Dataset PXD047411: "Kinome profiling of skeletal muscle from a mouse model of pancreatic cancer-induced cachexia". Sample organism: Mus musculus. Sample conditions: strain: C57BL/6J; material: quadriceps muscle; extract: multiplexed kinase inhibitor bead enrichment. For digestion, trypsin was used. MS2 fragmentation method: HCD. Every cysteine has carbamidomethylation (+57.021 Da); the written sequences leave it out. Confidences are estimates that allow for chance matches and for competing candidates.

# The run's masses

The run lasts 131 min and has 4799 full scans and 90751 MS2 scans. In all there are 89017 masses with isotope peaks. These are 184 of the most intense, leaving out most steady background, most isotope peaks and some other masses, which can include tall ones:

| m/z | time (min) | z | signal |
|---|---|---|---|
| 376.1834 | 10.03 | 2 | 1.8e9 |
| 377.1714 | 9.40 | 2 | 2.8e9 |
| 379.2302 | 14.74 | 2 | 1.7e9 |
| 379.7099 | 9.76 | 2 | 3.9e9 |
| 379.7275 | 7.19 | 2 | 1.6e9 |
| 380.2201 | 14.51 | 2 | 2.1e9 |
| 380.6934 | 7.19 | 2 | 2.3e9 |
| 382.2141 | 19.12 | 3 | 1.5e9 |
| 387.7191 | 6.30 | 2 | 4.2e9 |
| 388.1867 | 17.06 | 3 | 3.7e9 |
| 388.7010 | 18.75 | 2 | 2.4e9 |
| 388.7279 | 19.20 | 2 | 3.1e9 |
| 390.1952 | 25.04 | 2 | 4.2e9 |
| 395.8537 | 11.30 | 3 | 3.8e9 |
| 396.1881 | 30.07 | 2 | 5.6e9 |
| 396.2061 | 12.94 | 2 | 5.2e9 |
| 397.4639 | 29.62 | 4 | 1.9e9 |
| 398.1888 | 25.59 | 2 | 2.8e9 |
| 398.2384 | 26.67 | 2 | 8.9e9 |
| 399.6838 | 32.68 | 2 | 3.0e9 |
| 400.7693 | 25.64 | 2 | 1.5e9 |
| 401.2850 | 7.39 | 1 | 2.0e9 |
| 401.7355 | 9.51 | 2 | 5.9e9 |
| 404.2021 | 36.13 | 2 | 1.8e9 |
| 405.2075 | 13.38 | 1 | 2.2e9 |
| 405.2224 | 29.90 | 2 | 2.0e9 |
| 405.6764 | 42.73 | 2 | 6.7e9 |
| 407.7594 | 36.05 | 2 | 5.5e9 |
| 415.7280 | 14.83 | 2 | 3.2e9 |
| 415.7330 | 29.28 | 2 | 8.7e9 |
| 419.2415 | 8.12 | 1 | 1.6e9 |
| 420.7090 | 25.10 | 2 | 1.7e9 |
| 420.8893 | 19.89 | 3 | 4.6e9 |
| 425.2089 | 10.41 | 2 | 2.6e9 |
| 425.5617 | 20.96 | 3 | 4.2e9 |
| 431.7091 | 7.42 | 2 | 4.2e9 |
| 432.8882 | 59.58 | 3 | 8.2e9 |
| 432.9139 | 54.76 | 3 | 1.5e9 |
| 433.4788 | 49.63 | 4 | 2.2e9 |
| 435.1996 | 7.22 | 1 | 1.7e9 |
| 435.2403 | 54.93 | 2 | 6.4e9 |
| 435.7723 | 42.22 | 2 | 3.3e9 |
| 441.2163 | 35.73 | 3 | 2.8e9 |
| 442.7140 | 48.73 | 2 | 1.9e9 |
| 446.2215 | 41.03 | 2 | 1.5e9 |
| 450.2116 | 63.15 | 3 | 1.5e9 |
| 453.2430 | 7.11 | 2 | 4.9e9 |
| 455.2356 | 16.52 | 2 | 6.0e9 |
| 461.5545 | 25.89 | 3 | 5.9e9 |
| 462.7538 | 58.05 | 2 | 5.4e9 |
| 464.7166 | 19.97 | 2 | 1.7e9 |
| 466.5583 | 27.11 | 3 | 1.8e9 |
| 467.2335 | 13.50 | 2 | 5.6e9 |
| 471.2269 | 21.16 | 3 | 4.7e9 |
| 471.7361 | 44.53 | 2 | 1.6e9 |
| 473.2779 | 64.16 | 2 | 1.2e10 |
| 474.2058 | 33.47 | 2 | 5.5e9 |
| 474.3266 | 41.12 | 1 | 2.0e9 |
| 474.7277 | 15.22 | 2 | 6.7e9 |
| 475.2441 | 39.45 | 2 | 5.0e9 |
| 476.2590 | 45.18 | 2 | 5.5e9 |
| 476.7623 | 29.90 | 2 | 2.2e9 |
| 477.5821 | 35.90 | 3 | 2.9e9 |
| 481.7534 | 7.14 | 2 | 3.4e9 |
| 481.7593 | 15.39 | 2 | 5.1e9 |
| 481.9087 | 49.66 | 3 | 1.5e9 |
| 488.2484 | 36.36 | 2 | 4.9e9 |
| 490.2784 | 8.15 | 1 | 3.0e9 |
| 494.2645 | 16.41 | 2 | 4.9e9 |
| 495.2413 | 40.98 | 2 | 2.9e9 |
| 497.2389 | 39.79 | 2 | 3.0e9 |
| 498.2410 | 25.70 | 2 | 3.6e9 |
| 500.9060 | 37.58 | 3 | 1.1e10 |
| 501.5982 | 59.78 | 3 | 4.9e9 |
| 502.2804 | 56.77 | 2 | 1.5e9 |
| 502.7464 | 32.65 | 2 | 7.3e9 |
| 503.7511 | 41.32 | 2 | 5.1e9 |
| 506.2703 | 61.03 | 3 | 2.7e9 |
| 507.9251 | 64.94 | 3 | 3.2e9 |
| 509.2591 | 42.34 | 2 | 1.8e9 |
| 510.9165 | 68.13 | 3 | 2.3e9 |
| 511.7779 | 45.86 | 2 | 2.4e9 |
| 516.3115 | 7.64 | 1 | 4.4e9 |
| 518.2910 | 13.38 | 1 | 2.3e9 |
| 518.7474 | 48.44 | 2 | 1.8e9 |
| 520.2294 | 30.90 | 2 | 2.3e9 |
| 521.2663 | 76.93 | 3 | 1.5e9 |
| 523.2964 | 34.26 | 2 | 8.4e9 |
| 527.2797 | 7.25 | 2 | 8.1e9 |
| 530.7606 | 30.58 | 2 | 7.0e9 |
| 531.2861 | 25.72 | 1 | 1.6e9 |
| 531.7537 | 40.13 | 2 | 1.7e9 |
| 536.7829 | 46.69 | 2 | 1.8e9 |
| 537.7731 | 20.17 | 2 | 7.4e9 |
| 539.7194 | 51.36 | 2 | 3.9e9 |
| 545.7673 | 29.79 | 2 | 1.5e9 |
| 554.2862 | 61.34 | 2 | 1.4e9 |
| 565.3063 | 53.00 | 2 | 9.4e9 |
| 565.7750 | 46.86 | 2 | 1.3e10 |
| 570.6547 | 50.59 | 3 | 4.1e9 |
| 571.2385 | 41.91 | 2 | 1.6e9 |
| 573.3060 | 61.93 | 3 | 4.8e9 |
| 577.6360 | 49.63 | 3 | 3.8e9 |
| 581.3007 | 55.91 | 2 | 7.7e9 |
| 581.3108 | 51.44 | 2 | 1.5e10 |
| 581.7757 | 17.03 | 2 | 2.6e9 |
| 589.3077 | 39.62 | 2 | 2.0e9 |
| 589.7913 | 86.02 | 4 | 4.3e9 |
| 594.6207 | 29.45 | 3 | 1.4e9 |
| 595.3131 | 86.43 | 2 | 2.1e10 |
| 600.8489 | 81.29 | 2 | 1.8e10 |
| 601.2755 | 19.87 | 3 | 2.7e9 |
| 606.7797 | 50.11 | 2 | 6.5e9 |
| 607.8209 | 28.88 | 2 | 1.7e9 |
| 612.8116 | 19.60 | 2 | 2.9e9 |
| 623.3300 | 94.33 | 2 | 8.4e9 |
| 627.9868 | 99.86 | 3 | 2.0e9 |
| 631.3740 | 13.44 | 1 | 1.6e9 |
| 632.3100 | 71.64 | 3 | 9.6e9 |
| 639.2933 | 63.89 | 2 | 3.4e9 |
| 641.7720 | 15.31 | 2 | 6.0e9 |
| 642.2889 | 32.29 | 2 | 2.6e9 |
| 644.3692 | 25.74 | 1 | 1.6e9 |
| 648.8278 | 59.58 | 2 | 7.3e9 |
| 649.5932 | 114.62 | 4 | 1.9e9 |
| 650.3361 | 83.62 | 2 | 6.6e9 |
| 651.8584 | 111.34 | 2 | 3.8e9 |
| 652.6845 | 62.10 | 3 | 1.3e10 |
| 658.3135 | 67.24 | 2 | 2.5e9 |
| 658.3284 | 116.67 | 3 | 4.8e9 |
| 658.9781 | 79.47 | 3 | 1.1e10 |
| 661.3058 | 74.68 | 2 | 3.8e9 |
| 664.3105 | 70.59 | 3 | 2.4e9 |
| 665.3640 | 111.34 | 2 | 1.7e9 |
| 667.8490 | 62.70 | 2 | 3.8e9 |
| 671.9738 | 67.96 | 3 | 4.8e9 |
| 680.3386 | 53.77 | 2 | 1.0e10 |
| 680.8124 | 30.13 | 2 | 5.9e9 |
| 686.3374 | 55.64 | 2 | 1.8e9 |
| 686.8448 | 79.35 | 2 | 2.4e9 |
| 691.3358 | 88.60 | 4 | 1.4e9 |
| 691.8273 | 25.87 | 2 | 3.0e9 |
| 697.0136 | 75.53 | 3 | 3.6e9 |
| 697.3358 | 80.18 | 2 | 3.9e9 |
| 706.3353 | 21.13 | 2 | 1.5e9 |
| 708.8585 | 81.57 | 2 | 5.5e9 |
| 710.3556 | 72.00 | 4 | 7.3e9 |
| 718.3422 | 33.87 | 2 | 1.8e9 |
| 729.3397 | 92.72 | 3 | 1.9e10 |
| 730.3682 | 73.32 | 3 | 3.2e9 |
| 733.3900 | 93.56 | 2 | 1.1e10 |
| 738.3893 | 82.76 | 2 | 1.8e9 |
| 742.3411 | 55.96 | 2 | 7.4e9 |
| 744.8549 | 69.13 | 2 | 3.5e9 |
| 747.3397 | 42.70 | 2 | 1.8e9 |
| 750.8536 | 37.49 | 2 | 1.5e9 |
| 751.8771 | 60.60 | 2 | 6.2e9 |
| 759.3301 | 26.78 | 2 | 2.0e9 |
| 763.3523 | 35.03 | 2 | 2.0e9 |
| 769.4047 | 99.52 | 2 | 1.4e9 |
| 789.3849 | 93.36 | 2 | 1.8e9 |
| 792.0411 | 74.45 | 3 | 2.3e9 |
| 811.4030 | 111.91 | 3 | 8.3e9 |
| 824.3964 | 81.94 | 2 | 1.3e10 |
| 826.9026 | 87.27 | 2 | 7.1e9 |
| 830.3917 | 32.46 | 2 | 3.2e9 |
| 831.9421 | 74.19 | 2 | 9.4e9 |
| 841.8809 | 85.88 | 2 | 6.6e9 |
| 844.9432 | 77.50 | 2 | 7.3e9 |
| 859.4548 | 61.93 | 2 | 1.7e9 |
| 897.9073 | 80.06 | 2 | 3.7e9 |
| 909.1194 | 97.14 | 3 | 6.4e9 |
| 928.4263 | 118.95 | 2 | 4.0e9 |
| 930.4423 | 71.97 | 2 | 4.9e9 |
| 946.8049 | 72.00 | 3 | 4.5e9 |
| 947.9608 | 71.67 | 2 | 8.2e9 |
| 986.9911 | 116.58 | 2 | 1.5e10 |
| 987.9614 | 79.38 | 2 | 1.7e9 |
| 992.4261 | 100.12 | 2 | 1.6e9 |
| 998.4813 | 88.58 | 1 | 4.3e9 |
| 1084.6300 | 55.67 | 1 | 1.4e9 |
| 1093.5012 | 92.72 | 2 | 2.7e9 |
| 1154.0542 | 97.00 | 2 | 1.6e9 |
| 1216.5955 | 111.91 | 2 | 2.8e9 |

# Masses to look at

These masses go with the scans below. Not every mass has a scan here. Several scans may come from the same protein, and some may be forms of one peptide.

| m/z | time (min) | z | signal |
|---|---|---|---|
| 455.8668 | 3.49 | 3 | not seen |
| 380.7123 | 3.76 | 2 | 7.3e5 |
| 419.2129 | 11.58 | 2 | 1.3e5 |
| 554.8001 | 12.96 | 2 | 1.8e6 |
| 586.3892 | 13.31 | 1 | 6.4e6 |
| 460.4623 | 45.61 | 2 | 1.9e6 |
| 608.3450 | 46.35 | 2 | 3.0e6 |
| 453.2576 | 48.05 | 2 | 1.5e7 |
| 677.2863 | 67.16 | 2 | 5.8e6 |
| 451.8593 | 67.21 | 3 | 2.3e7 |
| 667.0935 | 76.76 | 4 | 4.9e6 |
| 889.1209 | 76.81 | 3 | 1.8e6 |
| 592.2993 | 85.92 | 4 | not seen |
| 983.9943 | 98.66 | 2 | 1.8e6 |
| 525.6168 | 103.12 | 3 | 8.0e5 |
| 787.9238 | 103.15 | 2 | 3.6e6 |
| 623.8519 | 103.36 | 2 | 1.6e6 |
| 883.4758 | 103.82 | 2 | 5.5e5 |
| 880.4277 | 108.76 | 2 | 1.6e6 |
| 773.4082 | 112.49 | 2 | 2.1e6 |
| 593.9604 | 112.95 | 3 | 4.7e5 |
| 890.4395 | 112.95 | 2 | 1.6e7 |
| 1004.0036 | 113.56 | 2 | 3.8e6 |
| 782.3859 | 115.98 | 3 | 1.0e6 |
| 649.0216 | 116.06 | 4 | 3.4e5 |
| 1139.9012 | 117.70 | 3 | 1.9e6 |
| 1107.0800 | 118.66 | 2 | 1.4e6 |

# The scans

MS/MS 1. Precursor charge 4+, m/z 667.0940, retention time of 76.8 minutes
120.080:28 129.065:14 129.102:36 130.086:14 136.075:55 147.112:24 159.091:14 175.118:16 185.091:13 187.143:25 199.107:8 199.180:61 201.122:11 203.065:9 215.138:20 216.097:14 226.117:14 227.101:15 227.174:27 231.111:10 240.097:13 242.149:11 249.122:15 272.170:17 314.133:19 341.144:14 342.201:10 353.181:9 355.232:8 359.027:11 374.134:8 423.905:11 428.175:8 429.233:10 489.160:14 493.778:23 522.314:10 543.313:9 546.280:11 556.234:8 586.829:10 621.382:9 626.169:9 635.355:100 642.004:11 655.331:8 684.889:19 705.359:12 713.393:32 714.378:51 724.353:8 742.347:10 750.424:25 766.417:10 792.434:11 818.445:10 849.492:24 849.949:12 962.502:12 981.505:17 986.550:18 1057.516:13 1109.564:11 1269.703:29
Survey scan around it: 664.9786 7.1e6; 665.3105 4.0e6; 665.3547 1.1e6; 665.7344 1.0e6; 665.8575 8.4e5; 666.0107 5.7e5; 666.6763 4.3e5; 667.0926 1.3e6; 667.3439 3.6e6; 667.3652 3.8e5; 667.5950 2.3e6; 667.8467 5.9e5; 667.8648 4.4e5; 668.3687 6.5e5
Top candidate: LLDSPESPQDSQVPSVHVEVHLPR
Reliability: near certain, 99%
Protein: Phosphorylase b kinase regulatory subunit alpha, skeletal muscle isoform (Phka1, P18826)
Annotated peaks:
- y1, 175.118
- y2, 272.170
- y4, 522.314
- y5, 621.382
- y6, 750.424
- y7, 849.492
- y8, 986.550
- y8++, 493.778
- y9++, 543.313
- y10++, 586.829
- y11, 1269.703
- y11++, 635.355
- y11+++, 423.905
- y12++, 684.889
- y14++, 792.434
- y15++, 849.949
- y17++, 962.502
- y17+++, 642.004
- b2, 227.174
- b3, 342.201
- b4, 429.233
- b6, 655.331
- b7-H2O, 724.353
- a2, 199.180
- int. SP, 185.091
- int. PE-CO, 199.107
- int. DS, 203.065
- int. SQ, 216.097
- int. PQ, 226.117
- int. PE, 227.101
- int. SPE, 314.133
- int. PQD, 341.144
- int. SPQD, 428.175
- int. PQDSQ, 556.234

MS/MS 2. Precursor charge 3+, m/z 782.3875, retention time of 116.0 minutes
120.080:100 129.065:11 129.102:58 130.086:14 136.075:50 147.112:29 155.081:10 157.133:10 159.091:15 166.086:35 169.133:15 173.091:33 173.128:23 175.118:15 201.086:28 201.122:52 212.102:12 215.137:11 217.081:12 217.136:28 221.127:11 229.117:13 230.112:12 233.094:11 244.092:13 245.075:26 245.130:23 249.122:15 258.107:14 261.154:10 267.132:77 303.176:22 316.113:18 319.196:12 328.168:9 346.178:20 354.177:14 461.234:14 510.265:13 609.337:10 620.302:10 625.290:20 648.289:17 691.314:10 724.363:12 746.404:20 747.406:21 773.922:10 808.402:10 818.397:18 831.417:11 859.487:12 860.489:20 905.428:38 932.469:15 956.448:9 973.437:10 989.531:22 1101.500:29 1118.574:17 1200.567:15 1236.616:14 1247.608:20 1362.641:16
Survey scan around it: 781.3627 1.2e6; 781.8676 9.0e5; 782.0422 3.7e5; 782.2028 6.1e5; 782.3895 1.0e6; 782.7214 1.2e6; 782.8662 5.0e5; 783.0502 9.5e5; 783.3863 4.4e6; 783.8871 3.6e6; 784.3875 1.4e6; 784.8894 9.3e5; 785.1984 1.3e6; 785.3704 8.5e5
Top candidate: ENKNLQEEISDLTEQLGE(me)GGK
Reliability: long shot, 30%
Runners-up: ENKNLQQEISDLTEQIAEGGK with an M+1 precursor (long shot, 10%); something else (toss-up, 60%)
More than one peptide fits the precursor and some of the fragments.
Protein: Myosin-6 (Myh6, Q02566), if the peptide is right
Annotated peaks, taking the likeliest candidate:
- y1, 147.112
- y3, 261.154
- y5, 461.234
- y8, 831.417
- y9, 932.469
- y12, 1247.608
- b2, 244.092
- y1-H2O, 129.102
- y1-NH3, 130.086
- b3-H2O, 354.177

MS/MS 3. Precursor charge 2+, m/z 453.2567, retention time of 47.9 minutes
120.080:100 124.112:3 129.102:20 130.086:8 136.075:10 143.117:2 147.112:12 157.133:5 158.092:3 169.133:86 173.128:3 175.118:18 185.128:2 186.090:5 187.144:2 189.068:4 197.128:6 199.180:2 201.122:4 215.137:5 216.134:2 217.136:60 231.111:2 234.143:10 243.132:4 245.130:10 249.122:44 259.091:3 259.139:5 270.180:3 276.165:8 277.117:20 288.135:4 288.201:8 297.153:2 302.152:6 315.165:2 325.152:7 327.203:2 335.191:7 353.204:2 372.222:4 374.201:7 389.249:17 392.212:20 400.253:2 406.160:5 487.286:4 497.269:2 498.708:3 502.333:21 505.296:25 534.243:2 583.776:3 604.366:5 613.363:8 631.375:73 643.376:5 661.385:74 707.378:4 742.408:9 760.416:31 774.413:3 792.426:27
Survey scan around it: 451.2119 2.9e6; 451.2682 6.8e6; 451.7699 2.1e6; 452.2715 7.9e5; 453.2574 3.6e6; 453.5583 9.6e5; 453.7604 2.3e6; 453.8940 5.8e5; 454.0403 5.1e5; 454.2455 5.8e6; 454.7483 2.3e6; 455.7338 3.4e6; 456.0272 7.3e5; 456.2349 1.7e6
Top candidate: LMGVLGTSK
Reliability: near certain, 99%
Protein: Phosphorylase b kinase regulatory subunit alpha, skeletal muscle isoform (Phka1, P18826)
Annotated peaks:
- y1, 147.112
- y2, 234.143
- y3, 335.191
- y4, 392.212
- y5, 505.296
- y6, 604.366
- y7, 661.385
- y8, 792.426
- b2, 245.130
- b3, 302.152
- y1-H2O, 129.102
- y1-NH3, 130.086
- y2-H2O, 216.134
- y4-H2O, 374.201
- y5-H2O, 487.286
- y7-H2O, 643.376
- y8-H2O, 774.413
- a2, 217.136
- int. GVL, 270.180
- int. MGV, 288.135
- int. GVLG, 327.203

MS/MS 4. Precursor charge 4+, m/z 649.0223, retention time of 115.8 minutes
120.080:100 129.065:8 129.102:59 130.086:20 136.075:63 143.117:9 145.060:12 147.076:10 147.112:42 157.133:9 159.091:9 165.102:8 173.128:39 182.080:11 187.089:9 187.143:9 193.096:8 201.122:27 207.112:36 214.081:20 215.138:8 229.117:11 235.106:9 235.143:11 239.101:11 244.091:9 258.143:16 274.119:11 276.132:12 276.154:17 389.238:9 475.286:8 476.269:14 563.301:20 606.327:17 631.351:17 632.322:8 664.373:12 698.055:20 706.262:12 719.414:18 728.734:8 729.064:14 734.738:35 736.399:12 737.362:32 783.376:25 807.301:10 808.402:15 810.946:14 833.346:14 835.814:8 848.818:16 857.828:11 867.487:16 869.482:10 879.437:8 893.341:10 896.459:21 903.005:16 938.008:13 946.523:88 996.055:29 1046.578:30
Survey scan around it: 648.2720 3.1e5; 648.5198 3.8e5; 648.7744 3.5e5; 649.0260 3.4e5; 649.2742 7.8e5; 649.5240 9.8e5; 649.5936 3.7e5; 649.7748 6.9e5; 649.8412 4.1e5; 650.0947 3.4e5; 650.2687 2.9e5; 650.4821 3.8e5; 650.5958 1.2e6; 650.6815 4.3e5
Top candidate: unknown

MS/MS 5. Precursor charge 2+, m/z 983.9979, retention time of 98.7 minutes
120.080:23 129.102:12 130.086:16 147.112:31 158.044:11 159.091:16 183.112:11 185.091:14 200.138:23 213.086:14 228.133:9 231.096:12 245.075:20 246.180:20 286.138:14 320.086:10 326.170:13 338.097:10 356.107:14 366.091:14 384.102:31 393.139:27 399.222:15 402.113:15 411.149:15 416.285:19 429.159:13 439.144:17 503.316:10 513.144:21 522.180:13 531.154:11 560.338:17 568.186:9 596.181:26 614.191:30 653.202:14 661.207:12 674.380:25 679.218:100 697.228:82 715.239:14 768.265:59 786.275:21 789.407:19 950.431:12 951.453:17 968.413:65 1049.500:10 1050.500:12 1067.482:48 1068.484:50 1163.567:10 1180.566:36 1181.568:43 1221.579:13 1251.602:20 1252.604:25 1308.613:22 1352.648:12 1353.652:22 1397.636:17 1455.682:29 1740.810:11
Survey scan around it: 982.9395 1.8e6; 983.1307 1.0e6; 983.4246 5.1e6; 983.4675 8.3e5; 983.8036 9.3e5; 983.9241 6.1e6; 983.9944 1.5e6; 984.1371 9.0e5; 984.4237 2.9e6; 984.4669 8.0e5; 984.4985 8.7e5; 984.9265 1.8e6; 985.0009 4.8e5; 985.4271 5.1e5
Top candidate: ILDGIFSGNVEQVQEYR
Reliability: very likely, 85%
Runners-up: something else (long shot, 15%)
Protein: Phosphorylase b kinase regulatory subunit alpha, skeletal muscle isoform (Phka1, P18826)
Annotated peaks:
- y7, 951.453
- y10, 1221.579
- y11, 1308.613
- y12, 1455.682
- y15, 1740.810
- b4, 399.222
- imm(F), 120.080

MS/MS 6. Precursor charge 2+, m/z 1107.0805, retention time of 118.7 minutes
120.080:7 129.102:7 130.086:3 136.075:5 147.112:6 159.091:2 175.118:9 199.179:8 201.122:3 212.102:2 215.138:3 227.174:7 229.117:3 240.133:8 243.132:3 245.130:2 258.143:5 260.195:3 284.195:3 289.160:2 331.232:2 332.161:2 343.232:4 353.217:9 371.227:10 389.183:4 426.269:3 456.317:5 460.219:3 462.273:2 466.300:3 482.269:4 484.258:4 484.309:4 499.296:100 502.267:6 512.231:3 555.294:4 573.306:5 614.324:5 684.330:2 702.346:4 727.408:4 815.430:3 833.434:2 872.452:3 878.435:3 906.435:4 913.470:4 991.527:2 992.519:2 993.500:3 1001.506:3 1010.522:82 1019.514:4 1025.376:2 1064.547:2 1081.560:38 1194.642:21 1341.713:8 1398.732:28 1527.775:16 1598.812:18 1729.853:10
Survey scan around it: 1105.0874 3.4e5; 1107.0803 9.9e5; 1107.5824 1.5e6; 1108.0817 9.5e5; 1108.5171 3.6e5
Top candidate: ILGSLMAEGFLAPGEIDPLNR
Reliability: near certain, 99%
Protein: Phosphorylase b kinase regulatory subunit alpha, skeletal muscle isoform (Phka1, P18826)
Annotated peaks:
- y1, 175.118
- y2, 289.160
- y4, 499.296
- y5, 614.324
- y6, 727.408
- y8, 913.470
- y9, 1010.522
- y10, 1081.560
- y11, 1194.642
- y12, 1341.713
- y13, 1398.732
- y14, 1527.775
- y15, 1598.812
- y16, 1729.853
- b2, 227.174
- b3, 284.195
- b4, 371.227
- b5, 484.309
- b8, 815.430
- b9, 872.452
- b10, 1019.514
- y4-NH3, 482.269
- y9-H2O, 992.519
- y9-NH3, 993.500
- b4-H2O, 353.217
- b5-H2O, 466.300
- b10-H2O, 1001.506
- a2, 199.179
- a4, 343.232
- a5, 456.317
- a10, 991.527
- int. SL, 201.122
- int. EI-CO, 215.138
- int. ID, 229.117
- int. LGS-H2O, 240.133
- int. EI, 243.132
- int. LM, 245.130
- int. LGS, 258.143
- int. SLM, 332.161
- int. GSLM, 389.183
- int. PGEID, 512.231
- imm(F), 120.080

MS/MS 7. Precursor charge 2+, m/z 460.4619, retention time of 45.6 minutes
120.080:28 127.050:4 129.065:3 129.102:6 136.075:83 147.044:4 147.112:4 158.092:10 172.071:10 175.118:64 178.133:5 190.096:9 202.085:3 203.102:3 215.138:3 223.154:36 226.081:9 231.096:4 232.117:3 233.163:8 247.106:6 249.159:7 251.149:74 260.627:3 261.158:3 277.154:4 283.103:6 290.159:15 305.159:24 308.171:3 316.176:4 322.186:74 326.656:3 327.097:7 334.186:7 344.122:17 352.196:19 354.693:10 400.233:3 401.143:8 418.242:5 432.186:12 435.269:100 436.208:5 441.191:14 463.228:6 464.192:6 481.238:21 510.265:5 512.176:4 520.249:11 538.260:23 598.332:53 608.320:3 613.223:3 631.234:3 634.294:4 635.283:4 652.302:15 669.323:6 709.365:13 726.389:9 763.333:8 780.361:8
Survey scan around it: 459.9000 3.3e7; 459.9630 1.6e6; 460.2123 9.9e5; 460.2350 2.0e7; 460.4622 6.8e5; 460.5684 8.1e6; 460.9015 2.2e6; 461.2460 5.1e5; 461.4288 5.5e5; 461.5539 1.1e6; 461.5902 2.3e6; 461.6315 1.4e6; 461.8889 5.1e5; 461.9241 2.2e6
Top candidate: no confident match
Part of the spectrum fits: HLTEGNQYLFR, charge 3, m/z 459.90; its peaks: y1 175.118, b2 251.149, y2 322.186, b3 352.196, y3 435.269, b4 481.238, b5 538.260, y4 598.332, b6 652.302, y5 726.389, b7 780.361

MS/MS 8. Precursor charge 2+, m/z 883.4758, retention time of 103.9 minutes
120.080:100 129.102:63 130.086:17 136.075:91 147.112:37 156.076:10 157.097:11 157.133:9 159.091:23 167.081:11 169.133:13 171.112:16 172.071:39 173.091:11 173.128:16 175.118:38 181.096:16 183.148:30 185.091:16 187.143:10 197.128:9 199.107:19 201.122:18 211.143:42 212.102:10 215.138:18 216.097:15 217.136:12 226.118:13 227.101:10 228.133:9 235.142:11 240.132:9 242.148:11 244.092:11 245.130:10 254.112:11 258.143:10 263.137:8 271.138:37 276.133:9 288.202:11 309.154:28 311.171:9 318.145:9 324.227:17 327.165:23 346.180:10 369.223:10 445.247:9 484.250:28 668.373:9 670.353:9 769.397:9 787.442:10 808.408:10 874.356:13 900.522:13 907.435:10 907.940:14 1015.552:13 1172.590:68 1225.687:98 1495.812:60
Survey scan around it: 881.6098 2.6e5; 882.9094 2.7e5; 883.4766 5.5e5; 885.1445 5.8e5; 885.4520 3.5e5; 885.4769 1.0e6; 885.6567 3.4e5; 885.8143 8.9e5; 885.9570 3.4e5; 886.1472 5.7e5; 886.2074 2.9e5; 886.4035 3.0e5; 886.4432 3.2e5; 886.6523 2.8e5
Top candidate: NGVPLLPELYSVPPDR
Reliability: likely, 65%
Runners-up: something else (long shot, 35%)
Protein: Phosphorylase b kinase regulatory subunit alpha, skeletal muscle isoform (Phka1, P18826), if the peptide is right
Annotated peaks:
- y1, 175.118
- y4, 484.250
- y6, 670.353
- y10, 1172.590
- y13, 1495.812
- b2, 172.071
- b3, 271.138
- b3-NH3, 254.112
- int. PLL, 324.227
- imm(Y), 136.075

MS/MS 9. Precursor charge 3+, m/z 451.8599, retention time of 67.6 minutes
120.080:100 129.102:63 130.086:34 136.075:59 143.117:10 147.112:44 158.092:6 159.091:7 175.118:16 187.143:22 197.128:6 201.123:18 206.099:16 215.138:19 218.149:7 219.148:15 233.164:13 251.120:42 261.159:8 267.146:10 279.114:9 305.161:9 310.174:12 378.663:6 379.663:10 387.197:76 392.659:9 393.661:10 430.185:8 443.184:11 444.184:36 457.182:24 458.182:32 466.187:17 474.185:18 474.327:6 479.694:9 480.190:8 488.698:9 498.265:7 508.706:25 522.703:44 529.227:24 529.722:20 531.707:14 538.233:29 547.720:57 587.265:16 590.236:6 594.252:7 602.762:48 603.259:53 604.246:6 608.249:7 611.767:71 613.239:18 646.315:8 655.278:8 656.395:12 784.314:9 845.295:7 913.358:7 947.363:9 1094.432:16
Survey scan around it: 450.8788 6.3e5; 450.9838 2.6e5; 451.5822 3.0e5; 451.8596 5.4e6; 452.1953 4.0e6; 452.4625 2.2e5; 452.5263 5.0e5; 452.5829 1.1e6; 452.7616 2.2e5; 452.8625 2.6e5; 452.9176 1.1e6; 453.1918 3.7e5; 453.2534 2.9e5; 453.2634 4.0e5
Top candidate: FYEGTADEMYK
Reliability: near certain, 98%
Protein: Hydroxyacylglutathione hydrolase, mitochondrial (Hagh, Q99KB8)
Annotated peaks:
- y1, 147.112
- y2, 310.174
- y6++, 378.663
- b7, 784.314
- b8, 913.358
- y1-H2O, 129.102
- y1-NH3, 130.086
- imm(F), 120.080
- imm(Y), 136.075

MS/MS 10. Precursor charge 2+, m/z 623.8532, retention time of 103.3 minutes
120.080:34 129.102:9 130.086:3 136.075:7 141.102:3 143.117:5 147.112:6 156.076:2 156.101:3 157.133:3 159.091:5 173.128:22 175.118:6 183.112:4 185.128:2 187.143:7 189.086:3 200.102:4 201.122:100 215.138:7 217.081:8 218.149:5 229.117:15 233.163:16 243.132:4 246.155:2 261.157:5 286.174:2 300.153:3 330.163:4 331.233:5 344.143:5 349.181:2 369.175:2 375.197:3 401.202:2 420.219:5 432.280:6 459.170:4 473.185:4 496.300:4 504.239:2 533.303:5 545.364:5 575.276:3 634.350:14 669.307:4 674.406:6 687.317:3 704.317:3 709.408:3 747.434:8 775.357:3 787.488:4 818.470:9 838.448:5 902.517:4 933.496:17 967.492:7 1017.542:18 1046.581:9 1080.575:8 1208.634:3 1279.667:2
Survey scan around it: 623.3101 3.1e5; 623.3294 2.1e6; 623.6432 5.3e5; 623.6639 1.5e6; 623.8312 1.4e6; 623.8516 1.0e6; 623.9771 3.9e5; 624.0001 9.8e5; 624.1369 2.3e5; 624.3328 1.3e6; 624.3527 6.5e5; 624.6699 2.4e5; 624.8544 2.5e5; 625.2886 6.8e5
Top candidate: SLLDALTLASSR
Reliability: near certain, 99%
Protein: ATP-sensitive inward rectifier potassium channel 11 (Kcnj11, Q61743)
Annotated peaks:
- y1, 175.118
- y3, 349.181
- y4, 420.219
- y5, 533.303
- y6, 634.350
- y7, 747.434
- y8, 818.470
- y9, 933.496
- y10, 1046.581
- b2, 201.122
- b2-H2O, 183.112
- a2, 173.128
- int. AL-CO, 157.133
- int. AL, 185.128
- int. LT-CO, 187.143
- int. LT, 215.138
- int. LD, 229.117
- int. ALT, 286.174
- int. LDA, 300.153
- int. DALT, 401.202

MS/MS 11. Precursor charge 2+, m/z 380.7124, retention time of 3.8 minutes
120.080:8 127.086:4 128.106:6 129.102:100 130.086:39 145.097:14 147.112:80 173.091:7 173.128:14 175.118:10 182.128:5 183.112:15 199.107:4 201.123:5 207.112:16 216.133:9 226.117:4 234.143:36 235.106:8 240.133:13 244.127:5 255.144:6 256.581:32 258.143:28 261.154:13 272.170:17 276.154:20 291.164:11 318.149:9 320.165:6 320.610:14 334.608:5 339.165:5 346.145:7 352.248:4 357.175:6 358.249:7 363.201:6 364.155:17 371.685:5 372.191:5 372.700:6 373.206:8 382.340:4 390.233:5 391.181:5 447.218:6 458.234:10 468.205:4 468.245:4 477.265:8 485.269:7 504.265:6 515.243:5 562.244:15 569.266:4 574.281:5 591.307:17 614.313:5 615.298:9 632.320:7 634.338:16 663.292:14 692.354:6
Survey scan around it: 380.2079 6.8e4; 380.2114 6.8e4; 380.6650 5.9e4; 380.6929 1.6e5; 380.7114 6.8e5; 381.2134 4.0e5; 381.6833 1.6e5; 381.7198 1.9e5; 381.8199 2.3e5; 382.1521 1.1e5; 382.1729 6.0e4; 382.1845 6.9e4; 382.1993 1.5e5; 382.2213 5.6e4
Top candidate: KAGDLEK
Reliability: likely, 75%
Runners-up: KSTAPEK (long shot, 20%)
More than one peptide fits the precursor and some of the fragments.
Protein: Collagen alpha-3(IV) chain (Col4a3, Q9QZS0), if the peptide is right
Annotated peaks, taking the likeliest candidate:
- y1, 147.112
- y2, 276.154
- y4, 504.265
- y6, 632.320
- b5, 485.269
- b6, 614.313
- y1-H2O, 129.102
- y1-NH3, 130.086
- y2-H2O, 258.143
- y6-NH3, 615.298
- b2-H2O, 182.128
- b2-NH3, 183.112
- b3-NH3, 240.133
- b5-NH3, 468.245
- int. AGDL, 357.175

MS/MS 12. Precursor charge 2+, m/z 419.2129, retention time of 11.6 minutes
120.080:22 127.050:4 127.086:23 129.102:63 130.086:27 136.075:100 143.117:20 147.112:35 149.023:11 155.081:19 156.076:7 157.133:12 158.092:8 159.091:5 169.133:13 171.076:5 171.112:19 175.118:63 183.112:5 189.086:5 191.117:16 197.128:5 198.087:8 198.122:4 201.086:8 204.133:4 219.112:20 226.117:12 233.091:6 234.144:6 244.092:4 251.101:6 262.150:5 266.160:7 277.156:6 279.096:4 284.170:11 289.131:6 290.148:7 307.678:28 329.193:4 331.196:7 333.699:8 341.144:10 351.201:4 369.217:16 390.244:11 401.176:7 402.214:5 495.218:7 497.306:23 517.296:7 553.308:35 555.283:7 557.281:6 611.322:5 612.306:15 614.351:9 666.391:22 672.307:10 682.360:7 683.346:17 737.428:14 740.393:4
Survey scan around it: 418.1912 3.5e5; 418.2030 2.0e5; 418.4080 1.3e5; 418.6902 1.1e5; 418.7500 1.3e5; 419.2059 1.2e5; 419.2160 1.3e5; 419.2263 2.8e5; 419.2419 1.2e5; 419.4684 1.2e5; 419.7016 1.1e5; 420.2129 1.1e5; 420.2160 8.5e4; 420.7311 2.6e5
Top candidate: GAPGEPGPR
Reliability: long shot, 25%
Runners-up: something else (likely, 75%)
Protein: Collagen alpha-3(IV) chain (Col4a3, Q9QZS0), if the peptide is right
Annotated peaks:
- y1, 175.118
- y3, 329.193
- y5, 555.283
- y6, 612.306
- b3, 226.117
- y1-NH3, 158.092
- a3, 198.122

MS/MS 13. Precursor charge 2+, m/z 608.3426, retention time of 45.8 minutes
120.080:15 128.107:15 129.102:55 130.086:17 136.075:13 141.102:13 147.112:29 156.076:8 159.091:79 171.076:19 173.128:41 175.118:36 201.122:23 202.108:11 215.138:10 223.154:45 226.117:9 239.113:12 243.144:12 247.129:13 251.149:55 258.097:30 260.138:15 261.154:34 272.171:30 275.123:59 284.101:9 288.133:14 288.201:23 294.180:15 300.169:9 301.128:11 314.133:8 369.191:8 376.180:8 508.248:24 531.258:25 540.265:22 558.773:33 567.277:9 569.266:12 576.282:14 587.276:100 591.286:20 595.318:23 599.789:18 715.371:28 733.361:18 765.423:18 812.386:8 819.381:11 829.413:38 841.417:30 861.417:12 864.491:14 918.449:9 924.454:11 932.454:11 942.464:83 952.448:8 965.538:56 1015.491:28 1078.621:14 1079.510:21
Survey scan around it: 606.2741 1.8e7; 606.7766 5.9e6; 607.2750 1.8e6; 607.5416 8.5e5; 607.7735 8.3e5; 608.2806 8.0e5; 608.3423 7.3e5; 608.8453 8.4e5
Top candidate: HLTVGLPPEPR
Reliability: near certain, 99%
Protein: Phosphorylase b kinase regulatory subunit alpha, skeletal muscle isoform (Phka1, P18826)
Annotated peaks:
- y1, 175.118
- y2, 272.171
- y5, 595.318
- y7, 765.423
- y8, 864.491
- y9, 965.538
- y10, 1078.621
- b2, 251.149
- a2, 223.154

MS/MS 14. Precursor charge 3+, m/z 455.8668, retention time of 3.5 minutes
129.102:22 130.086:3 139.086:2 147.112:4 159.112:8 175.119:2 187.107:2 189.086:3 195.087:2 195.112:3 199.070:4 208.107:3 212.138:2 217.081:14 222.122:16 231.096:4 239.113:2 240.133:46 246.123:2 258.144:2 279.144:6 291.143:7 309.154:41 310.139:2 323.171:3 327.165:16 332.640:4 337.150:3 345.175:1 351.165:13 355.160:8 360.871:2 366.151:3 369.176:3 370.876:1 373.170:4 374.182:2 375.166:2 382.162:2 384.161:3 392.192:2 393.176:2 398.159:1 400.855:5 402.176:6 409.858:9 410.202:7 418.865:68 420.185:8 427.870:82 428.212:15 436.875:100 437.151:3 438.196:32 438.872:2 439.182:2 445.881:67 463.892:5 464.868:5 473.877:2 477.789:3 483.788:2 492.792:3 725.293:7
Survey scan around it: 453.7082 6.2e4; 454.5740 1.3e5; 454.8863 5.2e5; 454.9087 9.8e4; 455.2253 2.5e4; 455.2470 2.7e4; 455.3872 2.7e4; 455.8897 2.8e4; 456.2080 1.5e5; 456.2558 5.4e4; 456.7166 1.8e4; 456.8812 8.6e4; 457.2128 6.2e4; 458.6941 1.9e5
Top candidate: no confident match

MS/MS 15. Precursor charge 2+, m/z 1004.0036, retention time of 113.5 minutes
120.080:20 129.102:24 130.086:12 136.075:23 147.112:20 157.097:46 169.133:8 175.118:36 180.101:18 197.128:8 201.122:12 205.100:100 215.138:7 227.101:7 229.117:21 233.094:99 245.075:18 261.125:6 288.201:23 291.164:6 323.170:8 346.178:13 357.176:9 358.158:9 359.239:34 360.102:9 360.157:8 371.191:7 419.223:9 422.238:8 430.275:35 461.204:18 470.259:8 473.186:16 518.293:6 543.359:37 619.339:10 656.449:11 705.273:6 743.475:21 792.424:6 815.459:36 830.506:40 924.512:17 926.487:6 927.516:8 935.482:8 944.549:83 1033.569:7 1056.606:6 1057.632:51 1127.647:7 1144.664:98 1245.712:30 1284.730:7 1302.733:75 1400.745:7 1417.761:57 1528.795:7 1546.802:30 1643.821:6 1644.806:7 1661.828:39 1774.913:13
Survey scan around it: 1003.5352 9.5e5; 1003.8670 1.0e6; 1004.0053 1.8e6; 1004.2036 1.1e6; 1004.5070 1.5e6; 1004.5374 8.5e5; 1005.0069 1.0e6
Top candidate: TMLDEDGTSLNSSILAALR
Reliability: near certain, 99%
Protein: Phosphorylase b kinase regulatory subunit alpha, skeletal muscle isoform (Phka1, P18826)
Annotated peaks:
- y1, 175.118
- y2, 288.201
- y3, 359.239
- y4, 430.275
- y5, 543.359
- y6, 656.449
- y7, 743.475
- y8, 830.506
- y9, 944.549
- y10, 1057.632
- y11, 1144.664
- y12, 1245.712
- y13, 1302.733
- y14, 1417.761
- y15, 1546.802
- y16, 1661.828
- y17, 1774.913
- b2, 233.094
- b3, 346.178
- b4, 461.204
- b6, 705.273
- y9-NH3, 927.516
- y11-NH3, 1127.647
- y13-H2O, 1284.730
- y14-NH3, 1400.745
- y15-H2O, 1528.795
- y16-H2O, 1643.821
- y16-NH3, 1644.806
- a2, 205.100
- int. SL, 201.122
- int. LD, 229.117
- int. DE, 245.075
- int. LDE, 358.158
- int. DED, 360.102
- int. MLD, 360.157
- int. LDED, 473.186

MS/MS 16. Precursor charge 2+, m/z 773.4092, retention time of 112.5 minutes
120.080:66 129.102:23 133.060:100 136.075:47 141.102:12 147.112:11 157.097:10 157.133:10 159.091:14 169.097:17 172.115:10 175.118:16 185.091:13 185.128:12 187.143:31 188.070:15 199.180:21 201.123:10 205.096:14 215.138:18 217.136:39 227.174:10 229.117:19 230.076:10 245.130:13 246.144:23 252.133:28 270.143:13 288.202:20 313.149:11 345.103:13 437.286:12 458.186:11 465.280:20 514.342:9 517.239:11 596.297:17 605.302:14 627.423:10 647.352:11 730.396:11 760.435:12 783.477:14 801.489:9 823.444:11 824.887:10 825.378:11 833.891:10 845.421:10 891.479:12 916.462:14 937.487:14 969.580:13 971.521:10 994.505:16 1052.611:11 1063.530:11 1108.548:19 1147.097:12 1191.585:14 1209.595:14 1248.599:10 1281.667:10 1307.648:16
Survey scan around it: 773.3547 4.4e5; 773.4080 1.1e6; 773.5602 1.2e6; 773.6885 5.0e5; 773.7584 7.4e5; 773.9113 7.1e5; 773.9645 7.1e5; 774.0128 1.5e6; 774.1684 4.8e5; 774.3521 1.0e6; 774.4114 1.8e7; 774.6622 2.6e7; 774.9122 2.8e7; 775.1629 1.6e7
Top candidate: LALDNQMIVEMLR
Reliability: very likely, 90%
Protein: Phosphorylase b kinase regulatory subunit alpha, skeletal muscle isoform (Phka1, P18826)
Annotated peaks:
- y1, 175.118
- y2, 288.202
- y5, 647.352
- y6, 760.435
- y7, 891.479
- y10, 1248.599
- b2, 185.128
- a2, 157.133

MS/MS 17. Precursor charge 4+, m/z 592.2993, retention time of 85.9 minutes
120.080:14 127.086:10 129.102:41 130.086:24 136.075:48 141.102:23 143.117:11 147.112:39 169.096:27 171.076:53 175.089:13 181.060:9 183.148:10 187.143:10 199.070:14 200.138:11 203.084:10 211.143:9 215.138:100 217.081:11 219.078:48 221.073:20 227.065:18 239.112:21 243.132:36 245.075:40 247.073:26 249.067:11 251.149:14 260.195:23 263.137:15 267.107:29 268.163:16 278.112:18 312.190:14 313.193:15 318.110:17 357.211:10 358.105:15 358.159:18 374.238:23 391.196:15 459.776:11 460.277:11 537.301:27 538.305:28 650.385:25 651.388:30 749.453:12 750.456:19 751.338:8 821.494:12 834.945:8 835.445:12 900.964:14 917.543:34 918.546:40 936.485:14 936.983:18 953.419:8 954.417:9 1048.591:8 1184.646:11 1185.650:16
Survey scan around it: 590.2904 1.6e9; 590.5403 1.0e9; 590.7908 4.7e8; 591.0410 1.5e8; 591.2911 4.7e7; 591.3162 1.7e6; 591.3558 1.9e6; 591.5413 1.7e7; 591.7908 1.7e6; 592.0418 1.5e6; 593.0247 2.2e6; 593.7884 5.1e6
Top candidate: IEDMAM(ox)LTFLHEPAVLYNLK with an M+2 precursor
Reliability: toss-up, 55%
Runners-up: IEDM(ox)AMLTFLHEPAVLYNLK with an M+2 precursor (long shot, 30%)
The doubt is over which residue is modified.
Protein: Myosin-6 (Myh6, Q02566) (or a close relative)
Annotated peaks, taking the likeliest candidate:
- y1, 147.112
- y2, 260.195
- y3, 374.238
- y4, 537.301
- y5, 650.385
- y6, 749.453
- y8, 917.543
- b2, 243.132
- b3, 358.159
- y1-H2O, 129.102
- y1-NH3, 130.086
- y3-NH3, 357.211
- a2, 215.138
- int. PAV, 268.163
- int. DMA, 318.110
- int. LYN, 391.196
- imm(F), 120.080
- imm(Y), 136.075
- y4 isotope, 538.305
- y5 isotope, 651.388
- y6 isotope, 750.456
- y8 isotope, 918.546

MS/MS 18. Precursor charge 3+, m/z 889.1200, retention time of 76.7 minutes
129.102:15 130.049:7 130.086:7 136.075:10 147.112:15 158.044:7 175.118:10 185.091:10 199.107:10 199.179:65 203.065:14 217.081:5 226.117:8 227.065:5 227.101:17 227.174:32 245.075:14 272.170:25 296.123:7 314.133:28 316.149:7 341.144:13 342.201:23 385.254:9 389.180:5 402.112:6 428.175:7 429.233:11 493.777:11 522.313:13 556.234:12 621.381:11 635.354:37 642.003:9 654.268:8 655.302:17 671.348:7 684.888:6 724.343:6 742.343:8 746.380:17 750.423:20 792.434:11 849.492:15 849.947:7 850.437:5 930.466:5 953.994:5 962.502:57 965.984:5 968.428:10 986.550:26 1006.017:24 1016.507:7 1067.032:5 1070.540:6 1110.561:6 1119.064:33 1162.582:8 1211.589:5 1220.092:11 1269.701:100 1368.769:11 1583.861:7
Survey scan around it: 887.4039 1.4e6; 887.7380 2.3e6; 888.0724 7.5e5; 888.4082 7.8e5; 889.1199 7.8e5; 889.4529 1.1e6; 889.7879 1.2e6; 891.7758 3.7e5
Same neutral mass as scan 1, in a different charge state and at about the same time. The peaks in common include that scan's y8, y8++, y11, y11++, y12++, y14++, y15++ and y17++.
Top candidate: LLDSPESPQDSQVPSVHVEVHLPR
Reliability: near certain, 99%
Protein: Phosphorylase b kinase regulatory subunit alpha, skeletal muscle isoform (Phka1, P18826)
Annotated peaks:
- y1, 175.118
- y2, 272.170
- y3, 385.254
- y4, 522.313
- y5, 621.381
- y6, 750.423
- y7, 849.492
- y8, 986.550
- y8++, 493.777
- y11, 1269.701
- y11++, 635.354
- y12, 1368.769
- y12++, 684.888
- y14, 1583.861
- y14++, 792.434
- y15++, 849.947
- y17++, 962.502
- y18++, 1006.017
- y19++, 1070.540
- y20++, 1119.064
- y21++, 1162.582
- y22++, 1220.092
- b2, 227.174
- b3, 342.201
- b4, 429.233
- y17-NH3++, 953.994
- y20-NH3++, 1110.561
- y22-NH3++, 1211.589
- b7-H2O, 724.343
- a2, 199.179
- int. SP, 185.091
- int. PE-CO, 199.107
- int. DS, 203.065
- int. ES, 217.081
- int. PQ, 226.117
- int. PE, 227.101
- int. SPE-H2O, 296.123
- int. SPE, 314.133
- int. LDS, 316.149
- int. PQD, 341.144
- int. SPQD, 428.175
- int. PQDSQ, 556.234
- int. PESPQD, 654.268
- int. PQDSQV, 655.302

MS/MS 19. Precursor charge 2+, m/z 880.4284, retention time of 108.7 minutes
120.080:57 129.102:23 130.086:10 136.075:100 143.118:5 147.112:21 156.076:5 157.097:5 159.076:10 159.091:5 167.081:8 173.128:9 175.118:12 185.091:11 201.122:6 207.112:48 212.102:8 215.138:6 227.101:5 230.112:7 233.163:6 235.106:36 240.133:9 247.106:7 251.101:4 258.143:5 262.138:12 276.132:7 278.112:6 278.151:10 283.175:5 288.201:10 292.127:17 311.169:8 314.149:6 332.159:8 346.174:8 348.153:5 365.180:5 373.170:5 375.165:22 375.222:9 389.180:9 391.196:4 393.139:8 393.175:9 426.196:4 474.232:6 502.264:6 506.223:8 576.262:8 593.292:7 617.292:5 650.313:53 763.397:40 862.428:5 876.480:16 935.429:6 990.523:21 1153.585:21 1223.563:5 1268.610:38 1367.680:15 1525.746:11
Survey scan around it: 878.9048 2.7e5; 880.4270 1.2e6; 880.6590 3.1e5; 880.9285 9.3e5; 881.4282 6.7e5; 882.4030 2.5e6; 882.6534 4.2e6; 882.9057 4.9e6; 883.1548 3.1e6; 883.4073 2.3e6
Top candidate: YAGTVDYNIMGWLEK
Reliability: very likely, 90%
Protein: Myosin-6 (Myh6, Q02566)
Annotated peaks:
- y1, 147.112
- y6, 763.397
- y7, 876.480
- y8, 990.523
- y9, 1153.585
- y10, 1268.610
- y11, 1367.680
- y13, 1525.746
- b2, 235.106
- b3, 292.127
- b4, 393.175
- y1-H2O, 129.102
- y1-NH3, 130.086
- y2-H2O, 258.143
- b4-H2O, 375.165
- b5-H2O, 474.232
- a2, 207.112
- int. GT, 159.076
- imm(Y), 136.075
- imm(W), 159.091

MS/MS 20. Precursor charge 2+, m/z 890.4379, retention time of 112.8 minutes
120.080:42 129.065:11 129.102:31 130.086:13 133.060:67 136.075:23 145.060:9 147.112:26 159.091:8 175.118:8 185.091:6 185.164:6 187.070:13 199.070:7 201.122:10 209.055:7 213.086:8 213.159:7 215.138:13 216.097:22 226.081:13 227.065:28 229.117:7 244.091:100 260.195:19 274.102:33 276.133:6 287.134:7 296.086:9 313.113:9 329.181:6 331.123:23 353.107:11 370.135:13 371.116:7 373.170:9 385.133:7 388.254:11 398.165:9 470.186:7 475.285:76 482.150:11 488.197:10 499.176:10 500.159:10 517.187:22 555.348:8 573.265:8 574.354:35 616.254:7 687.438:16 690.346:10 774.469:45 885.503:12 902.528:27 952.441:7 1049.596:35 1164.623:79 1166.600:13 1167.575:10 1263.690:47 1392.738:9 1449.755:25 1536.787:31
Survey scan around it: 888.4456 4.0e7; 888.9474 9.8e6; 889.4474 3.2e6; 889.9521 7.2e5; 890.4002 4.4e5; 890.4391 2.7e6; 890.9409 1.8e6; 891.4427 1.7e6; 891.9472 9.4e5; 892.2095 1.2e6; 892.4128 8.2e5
Top candidate: DQSGEVDFQSLVSQLK
Reliability: near certain, 99%
Protein: Phosphorylase b kinase regulatory subunit alpha, skeletal muscle isoform (Phka1, P18826)
Annotated peaks:
- y1, 147.112
- y2, 260.195
- y3, 388.254
- y4, 475.285
- y5, 574.354
- y6, 687.438
- y7, 774.469
- y8, 902.528
- y9, 1049.596
- y10, 1164.623
- y11, 1263.690
- y12, 1392.738
- y13, 1449.755
- y14, 1536.787
- b2, 244.091
- b3, 331.123
- b5, 517.187
- b6, 616.254
- y1-H2O, 129.102
- y1-NH3, 130.086
- y8-NH3, 885.503
- b2-H2O, 226.081
- b2-NH3, 227.065
- b3-H2O, 313.113
- b4-H2O, 370.135
- b4-NH3, 371.116
- b5-H2O, 499.176
- b5-NH3, 500.159
- a2, 216.097
- int. SG, 145.060
- int. LV-CO, 185.164
- int. GE, 187.070
- int. SL, 201.122
- int. LV, 213.159
- int. EV, 229.117
- int. SGE, 274.102
- int. FQ, 276.133
- int. QSL, 329.181
- int. SGEV, 373.170
- imm(F), 120.080

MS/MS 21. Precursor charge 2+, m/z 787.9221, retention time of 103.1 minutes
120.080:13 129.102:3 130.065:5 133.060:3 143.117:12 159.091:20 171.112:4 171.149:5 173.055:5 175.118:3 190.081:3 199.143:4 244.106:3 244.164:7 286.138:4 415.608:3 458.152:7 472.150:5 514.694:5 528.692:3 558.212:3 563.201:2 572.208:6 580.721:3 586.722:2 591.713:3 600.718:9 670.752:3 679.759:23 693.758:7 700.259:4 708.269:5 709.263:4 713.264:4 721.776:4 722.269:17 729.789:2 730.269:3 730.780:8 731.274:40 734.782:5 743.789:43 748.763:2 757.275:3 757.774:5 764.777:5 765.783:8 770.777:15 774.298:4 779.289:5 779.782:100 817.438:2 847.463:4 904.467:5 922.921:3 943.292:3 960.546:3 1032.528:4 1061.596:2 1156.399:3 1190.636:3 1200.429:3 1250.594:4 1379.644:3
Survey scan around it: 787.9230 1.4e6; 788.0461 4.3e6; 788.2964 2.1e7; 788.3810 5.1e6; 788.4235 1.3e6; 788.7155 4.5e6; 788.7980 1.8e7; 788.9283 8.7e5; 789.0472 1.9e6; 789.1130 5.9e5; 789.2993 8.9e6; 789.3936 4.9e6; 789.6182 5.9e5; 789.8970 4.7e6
Top candidate: GIDVETIAEVYPIR
Reliability: very likely, 90%
Protein: Phosphorylase b kinase regulatory subunit alpha, skeletal muscle isoform (Phka1, P18826)
Annotated peaks:
- y1, 175.118
- y7, 847.463
- y8, 960.546
- y9, 1061.596
- y10, 1190.636
- b2, 171.112
- b3, 286.138
- a2, 143.117

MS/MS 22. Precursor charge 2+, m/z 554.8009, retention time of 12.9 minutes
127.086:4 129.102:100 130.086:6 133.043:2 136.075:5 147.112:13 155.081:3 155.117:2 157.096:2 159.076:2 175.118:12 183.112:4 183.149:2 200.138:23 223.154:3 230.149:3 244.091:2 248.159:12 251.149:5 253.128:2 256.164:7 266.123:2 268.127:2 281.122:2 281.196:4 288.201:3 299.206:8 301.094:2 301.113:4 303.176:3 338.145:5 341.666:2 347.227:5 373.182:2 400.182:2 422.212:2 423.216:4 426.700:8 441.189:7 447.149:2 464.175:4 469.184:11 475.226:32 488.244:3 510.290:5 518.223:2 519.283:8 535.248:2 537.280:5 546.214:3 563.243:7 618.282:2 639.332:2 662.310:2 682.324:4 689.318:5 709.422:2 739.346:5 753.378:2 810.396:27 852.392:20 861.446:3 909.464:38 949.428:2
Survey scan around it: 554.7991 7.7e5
Top candidate: VKAGNEYVTK
Reliability: likely, 75%
Runners-up: something else (long shot, 25%)
Annotated peaks:
- y1, 147.112
- y2, 248.159
- y3, 347.227
- y4, 510.290
- y5, 639.332
- y6, 753.378
- y7, 810.396
- b3, 299.206
- b8, 861.446
- y1-H2O, 129.102
- y1-NH3, 130.086
- y2-H2O, 230.149
- b3-H2O, 281.196
- b7-NH3++, 373.182
- int. GNE, 301.113
- int. GNEY, 464.175
- imm(Y), 136.075

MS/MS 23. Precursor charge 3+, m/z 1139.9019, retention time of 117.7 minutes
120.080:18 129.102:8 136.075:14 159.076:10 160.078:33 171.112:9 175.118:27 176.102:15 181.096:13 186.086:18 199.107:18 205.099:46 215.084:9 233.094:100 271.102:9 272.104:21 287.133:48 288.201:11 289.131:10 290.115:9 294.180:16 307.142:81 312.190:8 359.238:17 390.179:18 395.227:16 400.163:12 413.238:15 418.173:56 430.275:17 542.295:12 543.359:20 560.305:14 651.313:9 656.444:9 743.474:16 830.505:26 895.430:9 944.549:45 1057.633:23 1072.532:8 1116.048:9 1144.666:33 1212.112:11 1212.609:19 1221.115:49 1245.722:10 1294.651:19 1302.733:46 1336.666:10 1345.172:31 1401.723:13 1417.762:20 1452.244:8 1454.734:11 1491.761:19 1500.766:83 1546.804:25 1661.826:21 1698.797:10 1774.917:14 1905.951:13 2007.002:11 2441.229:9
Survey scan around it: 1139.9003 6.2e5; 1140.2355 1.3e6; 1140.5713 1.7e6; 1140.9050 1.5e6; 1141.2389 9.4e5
Compared with scan 15, the neutral mass is about 1410.69 Da heavier. Recurring here: scan 15's y10, y11, y12, y13, y14, y15, y16 and y17.
Top candidate: MTGQPTITFPISHTMLDEDGTSLNSSILAALR
Reliability: near certain, 99%
Protein: Phosphorylase b kinase regulatory subunit alpha, skeletal muscle isoform (Phka1, P18826)
Annotated peaks:
- y1, 175.118
- y2, 288.201
- y3, 359.238
- y4, 430.275
- y5, 543.359
- y6, 656.444
- y7, 743.474
- y8, 830.505
- y9, 944.549
- y10, 1057.633
- y11, 1144.666
- y12, 1245.722
- y13, 1302.733
- y14, 1417.762
- y15, 1546.804
- y16, 1661.826
- y17, 1774.917
- y18, 1905.951
- y19, 2007.002
- y20++, 1072.532
- y21++, 1116.048
- y23, 2441.229
- y23++, 1221.115
- y24++, 1294.651
- y25++, 1345.172
- y26++, 1401.723
- y27++, 1452.244
- y28++, 1500.766
- b2, 233.094
- b3, 290.115
- b4, 418.173
- y23-H2O++, 1212.112
- y23-NH3++, 1212.609
- y25-NH3++, 1336.666
- y28-H2O++, 1491.761
- b2-H2O, 215.084
- b3-H2O, 272.104
- b4-H2O, 400.163
- a2, 205.099
- a4, 390.179
- int. TG, 159.076
- int. PT-CO, 171.112
- int. PT-H2O, 181.096
- int. GQ, 186.086
- int. PT, 199.107
- int. TGQ, 287.133
- int. PTI-H2O, 294.180
- int. PTI, 312.190
- int. PTIT, 413.238
- int. PTITF, 560.305
- imm(F), 120.080

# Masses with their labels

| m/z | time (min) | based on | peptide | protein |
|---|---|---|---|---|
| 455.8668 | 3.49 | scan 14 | unlabelled | - |
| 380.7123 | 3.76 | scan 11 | KAGDLEK (uncertain) | Col4a3, if the peptide is right |
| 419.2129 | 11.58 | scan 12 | GAPGEPGPR (only a guess) | Col4a3, if the peptide is right |
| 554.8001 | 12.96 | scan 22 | VKAGNEYVTK (uncertain) | - |
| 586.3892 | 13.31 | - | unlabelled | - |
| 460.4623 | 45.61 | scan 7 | unlabelled | - |
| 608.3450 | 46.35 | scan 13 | HLTVGLPPEPR | Phka1 |
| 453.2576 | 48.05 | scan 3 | LMGVLGTSK | Phka1 |
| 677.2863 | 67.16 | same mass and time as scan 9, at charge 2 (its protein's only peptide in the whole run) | FYEGTADEMYK | Hagh (rests on one peptide) |
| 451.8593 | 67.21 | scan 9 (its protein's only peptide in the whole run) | FYEGTADEMYK | Hagh (rests on one peptide) |
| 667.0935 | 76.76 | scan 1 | LLDSPESPQDSQVPSVHVEVHLPR | Phka1 |
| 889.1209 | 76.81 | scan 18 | LLDSPESPQDSQVPSVHVEVHLPR | Phka1 |
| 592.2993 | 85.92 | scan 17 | IEDMAM(ox)LTFLHEPAVLYNLK with an M+2 precursor (site uncertain) | Myh6 (or a close relative) |
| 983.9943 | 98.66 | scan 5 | ILDGIFSGNVEQVQEYR | Phka1 |
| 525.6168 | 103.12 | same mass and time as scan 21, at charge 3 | GIDVETIAEVYPIR | Phka1 |
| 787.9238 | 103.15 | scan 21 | GIDVETIAEVYPIR | Phka1 |
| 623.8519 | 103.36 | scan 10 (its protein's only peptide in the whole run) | SLLDALTLASSR | Kcnj11 (rests on one peptide) |
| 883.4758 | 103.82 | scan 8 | NGVPLLPELYSVPPDR (uncertain) | Phka1, if the peptide is right |
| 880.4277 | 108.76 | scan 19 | YAGTVDYNIMGWLEK | Myh6 |
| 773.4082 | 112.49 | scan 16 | LALDNQMIVEMLR | Phka1 |
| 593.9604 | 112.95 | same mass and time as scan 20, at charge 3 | DQSGEVDFQSLVSQLK | Phka1 |
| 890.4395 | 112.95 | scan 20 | DQSGEVDFQSLVSQLK | Phka1 |
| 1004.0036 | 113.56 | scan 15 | TMLDEDGTSLNSSILAALR | Phka1 |
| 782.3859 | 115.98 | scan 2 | ENKNLQEEISDLTEQLGE(me)GGK (only a guess) | Myh6, if the peptide is right |
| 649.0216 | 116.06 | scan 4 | unlabelled | - |
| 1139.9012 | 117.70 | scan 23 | MTGQPTITFPISHTMLDEDGTSLNSSILAALR | Phka1 |
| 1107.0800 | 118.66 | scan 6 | ILGSLMAEGFLAPGEIDPLNR | Phka1 |

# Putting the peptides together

- Scans 1, 3, 5, 6, 13, 15, 16, 18, 20, 21 and 23: 10 peptides of Phosphorylase b kinase regulatory subunit alpha, skeletal muscle isoform (Phka1, P18826). These scans cover residues 336-352, 408-428, 459-472, 501-509, 532-544, 556-587, 733-772 and 854-864 of its 1241 residues. Scan 8 may belong here too.
- Scans 17 and 19: 2 peptides of Myosin-6 (Myh6, Q02566). These scans cover residues 87-106 and 583-597 of its 1938 residues. 1 of the peptides could also come from a close relative. Scan 2 may belong here too.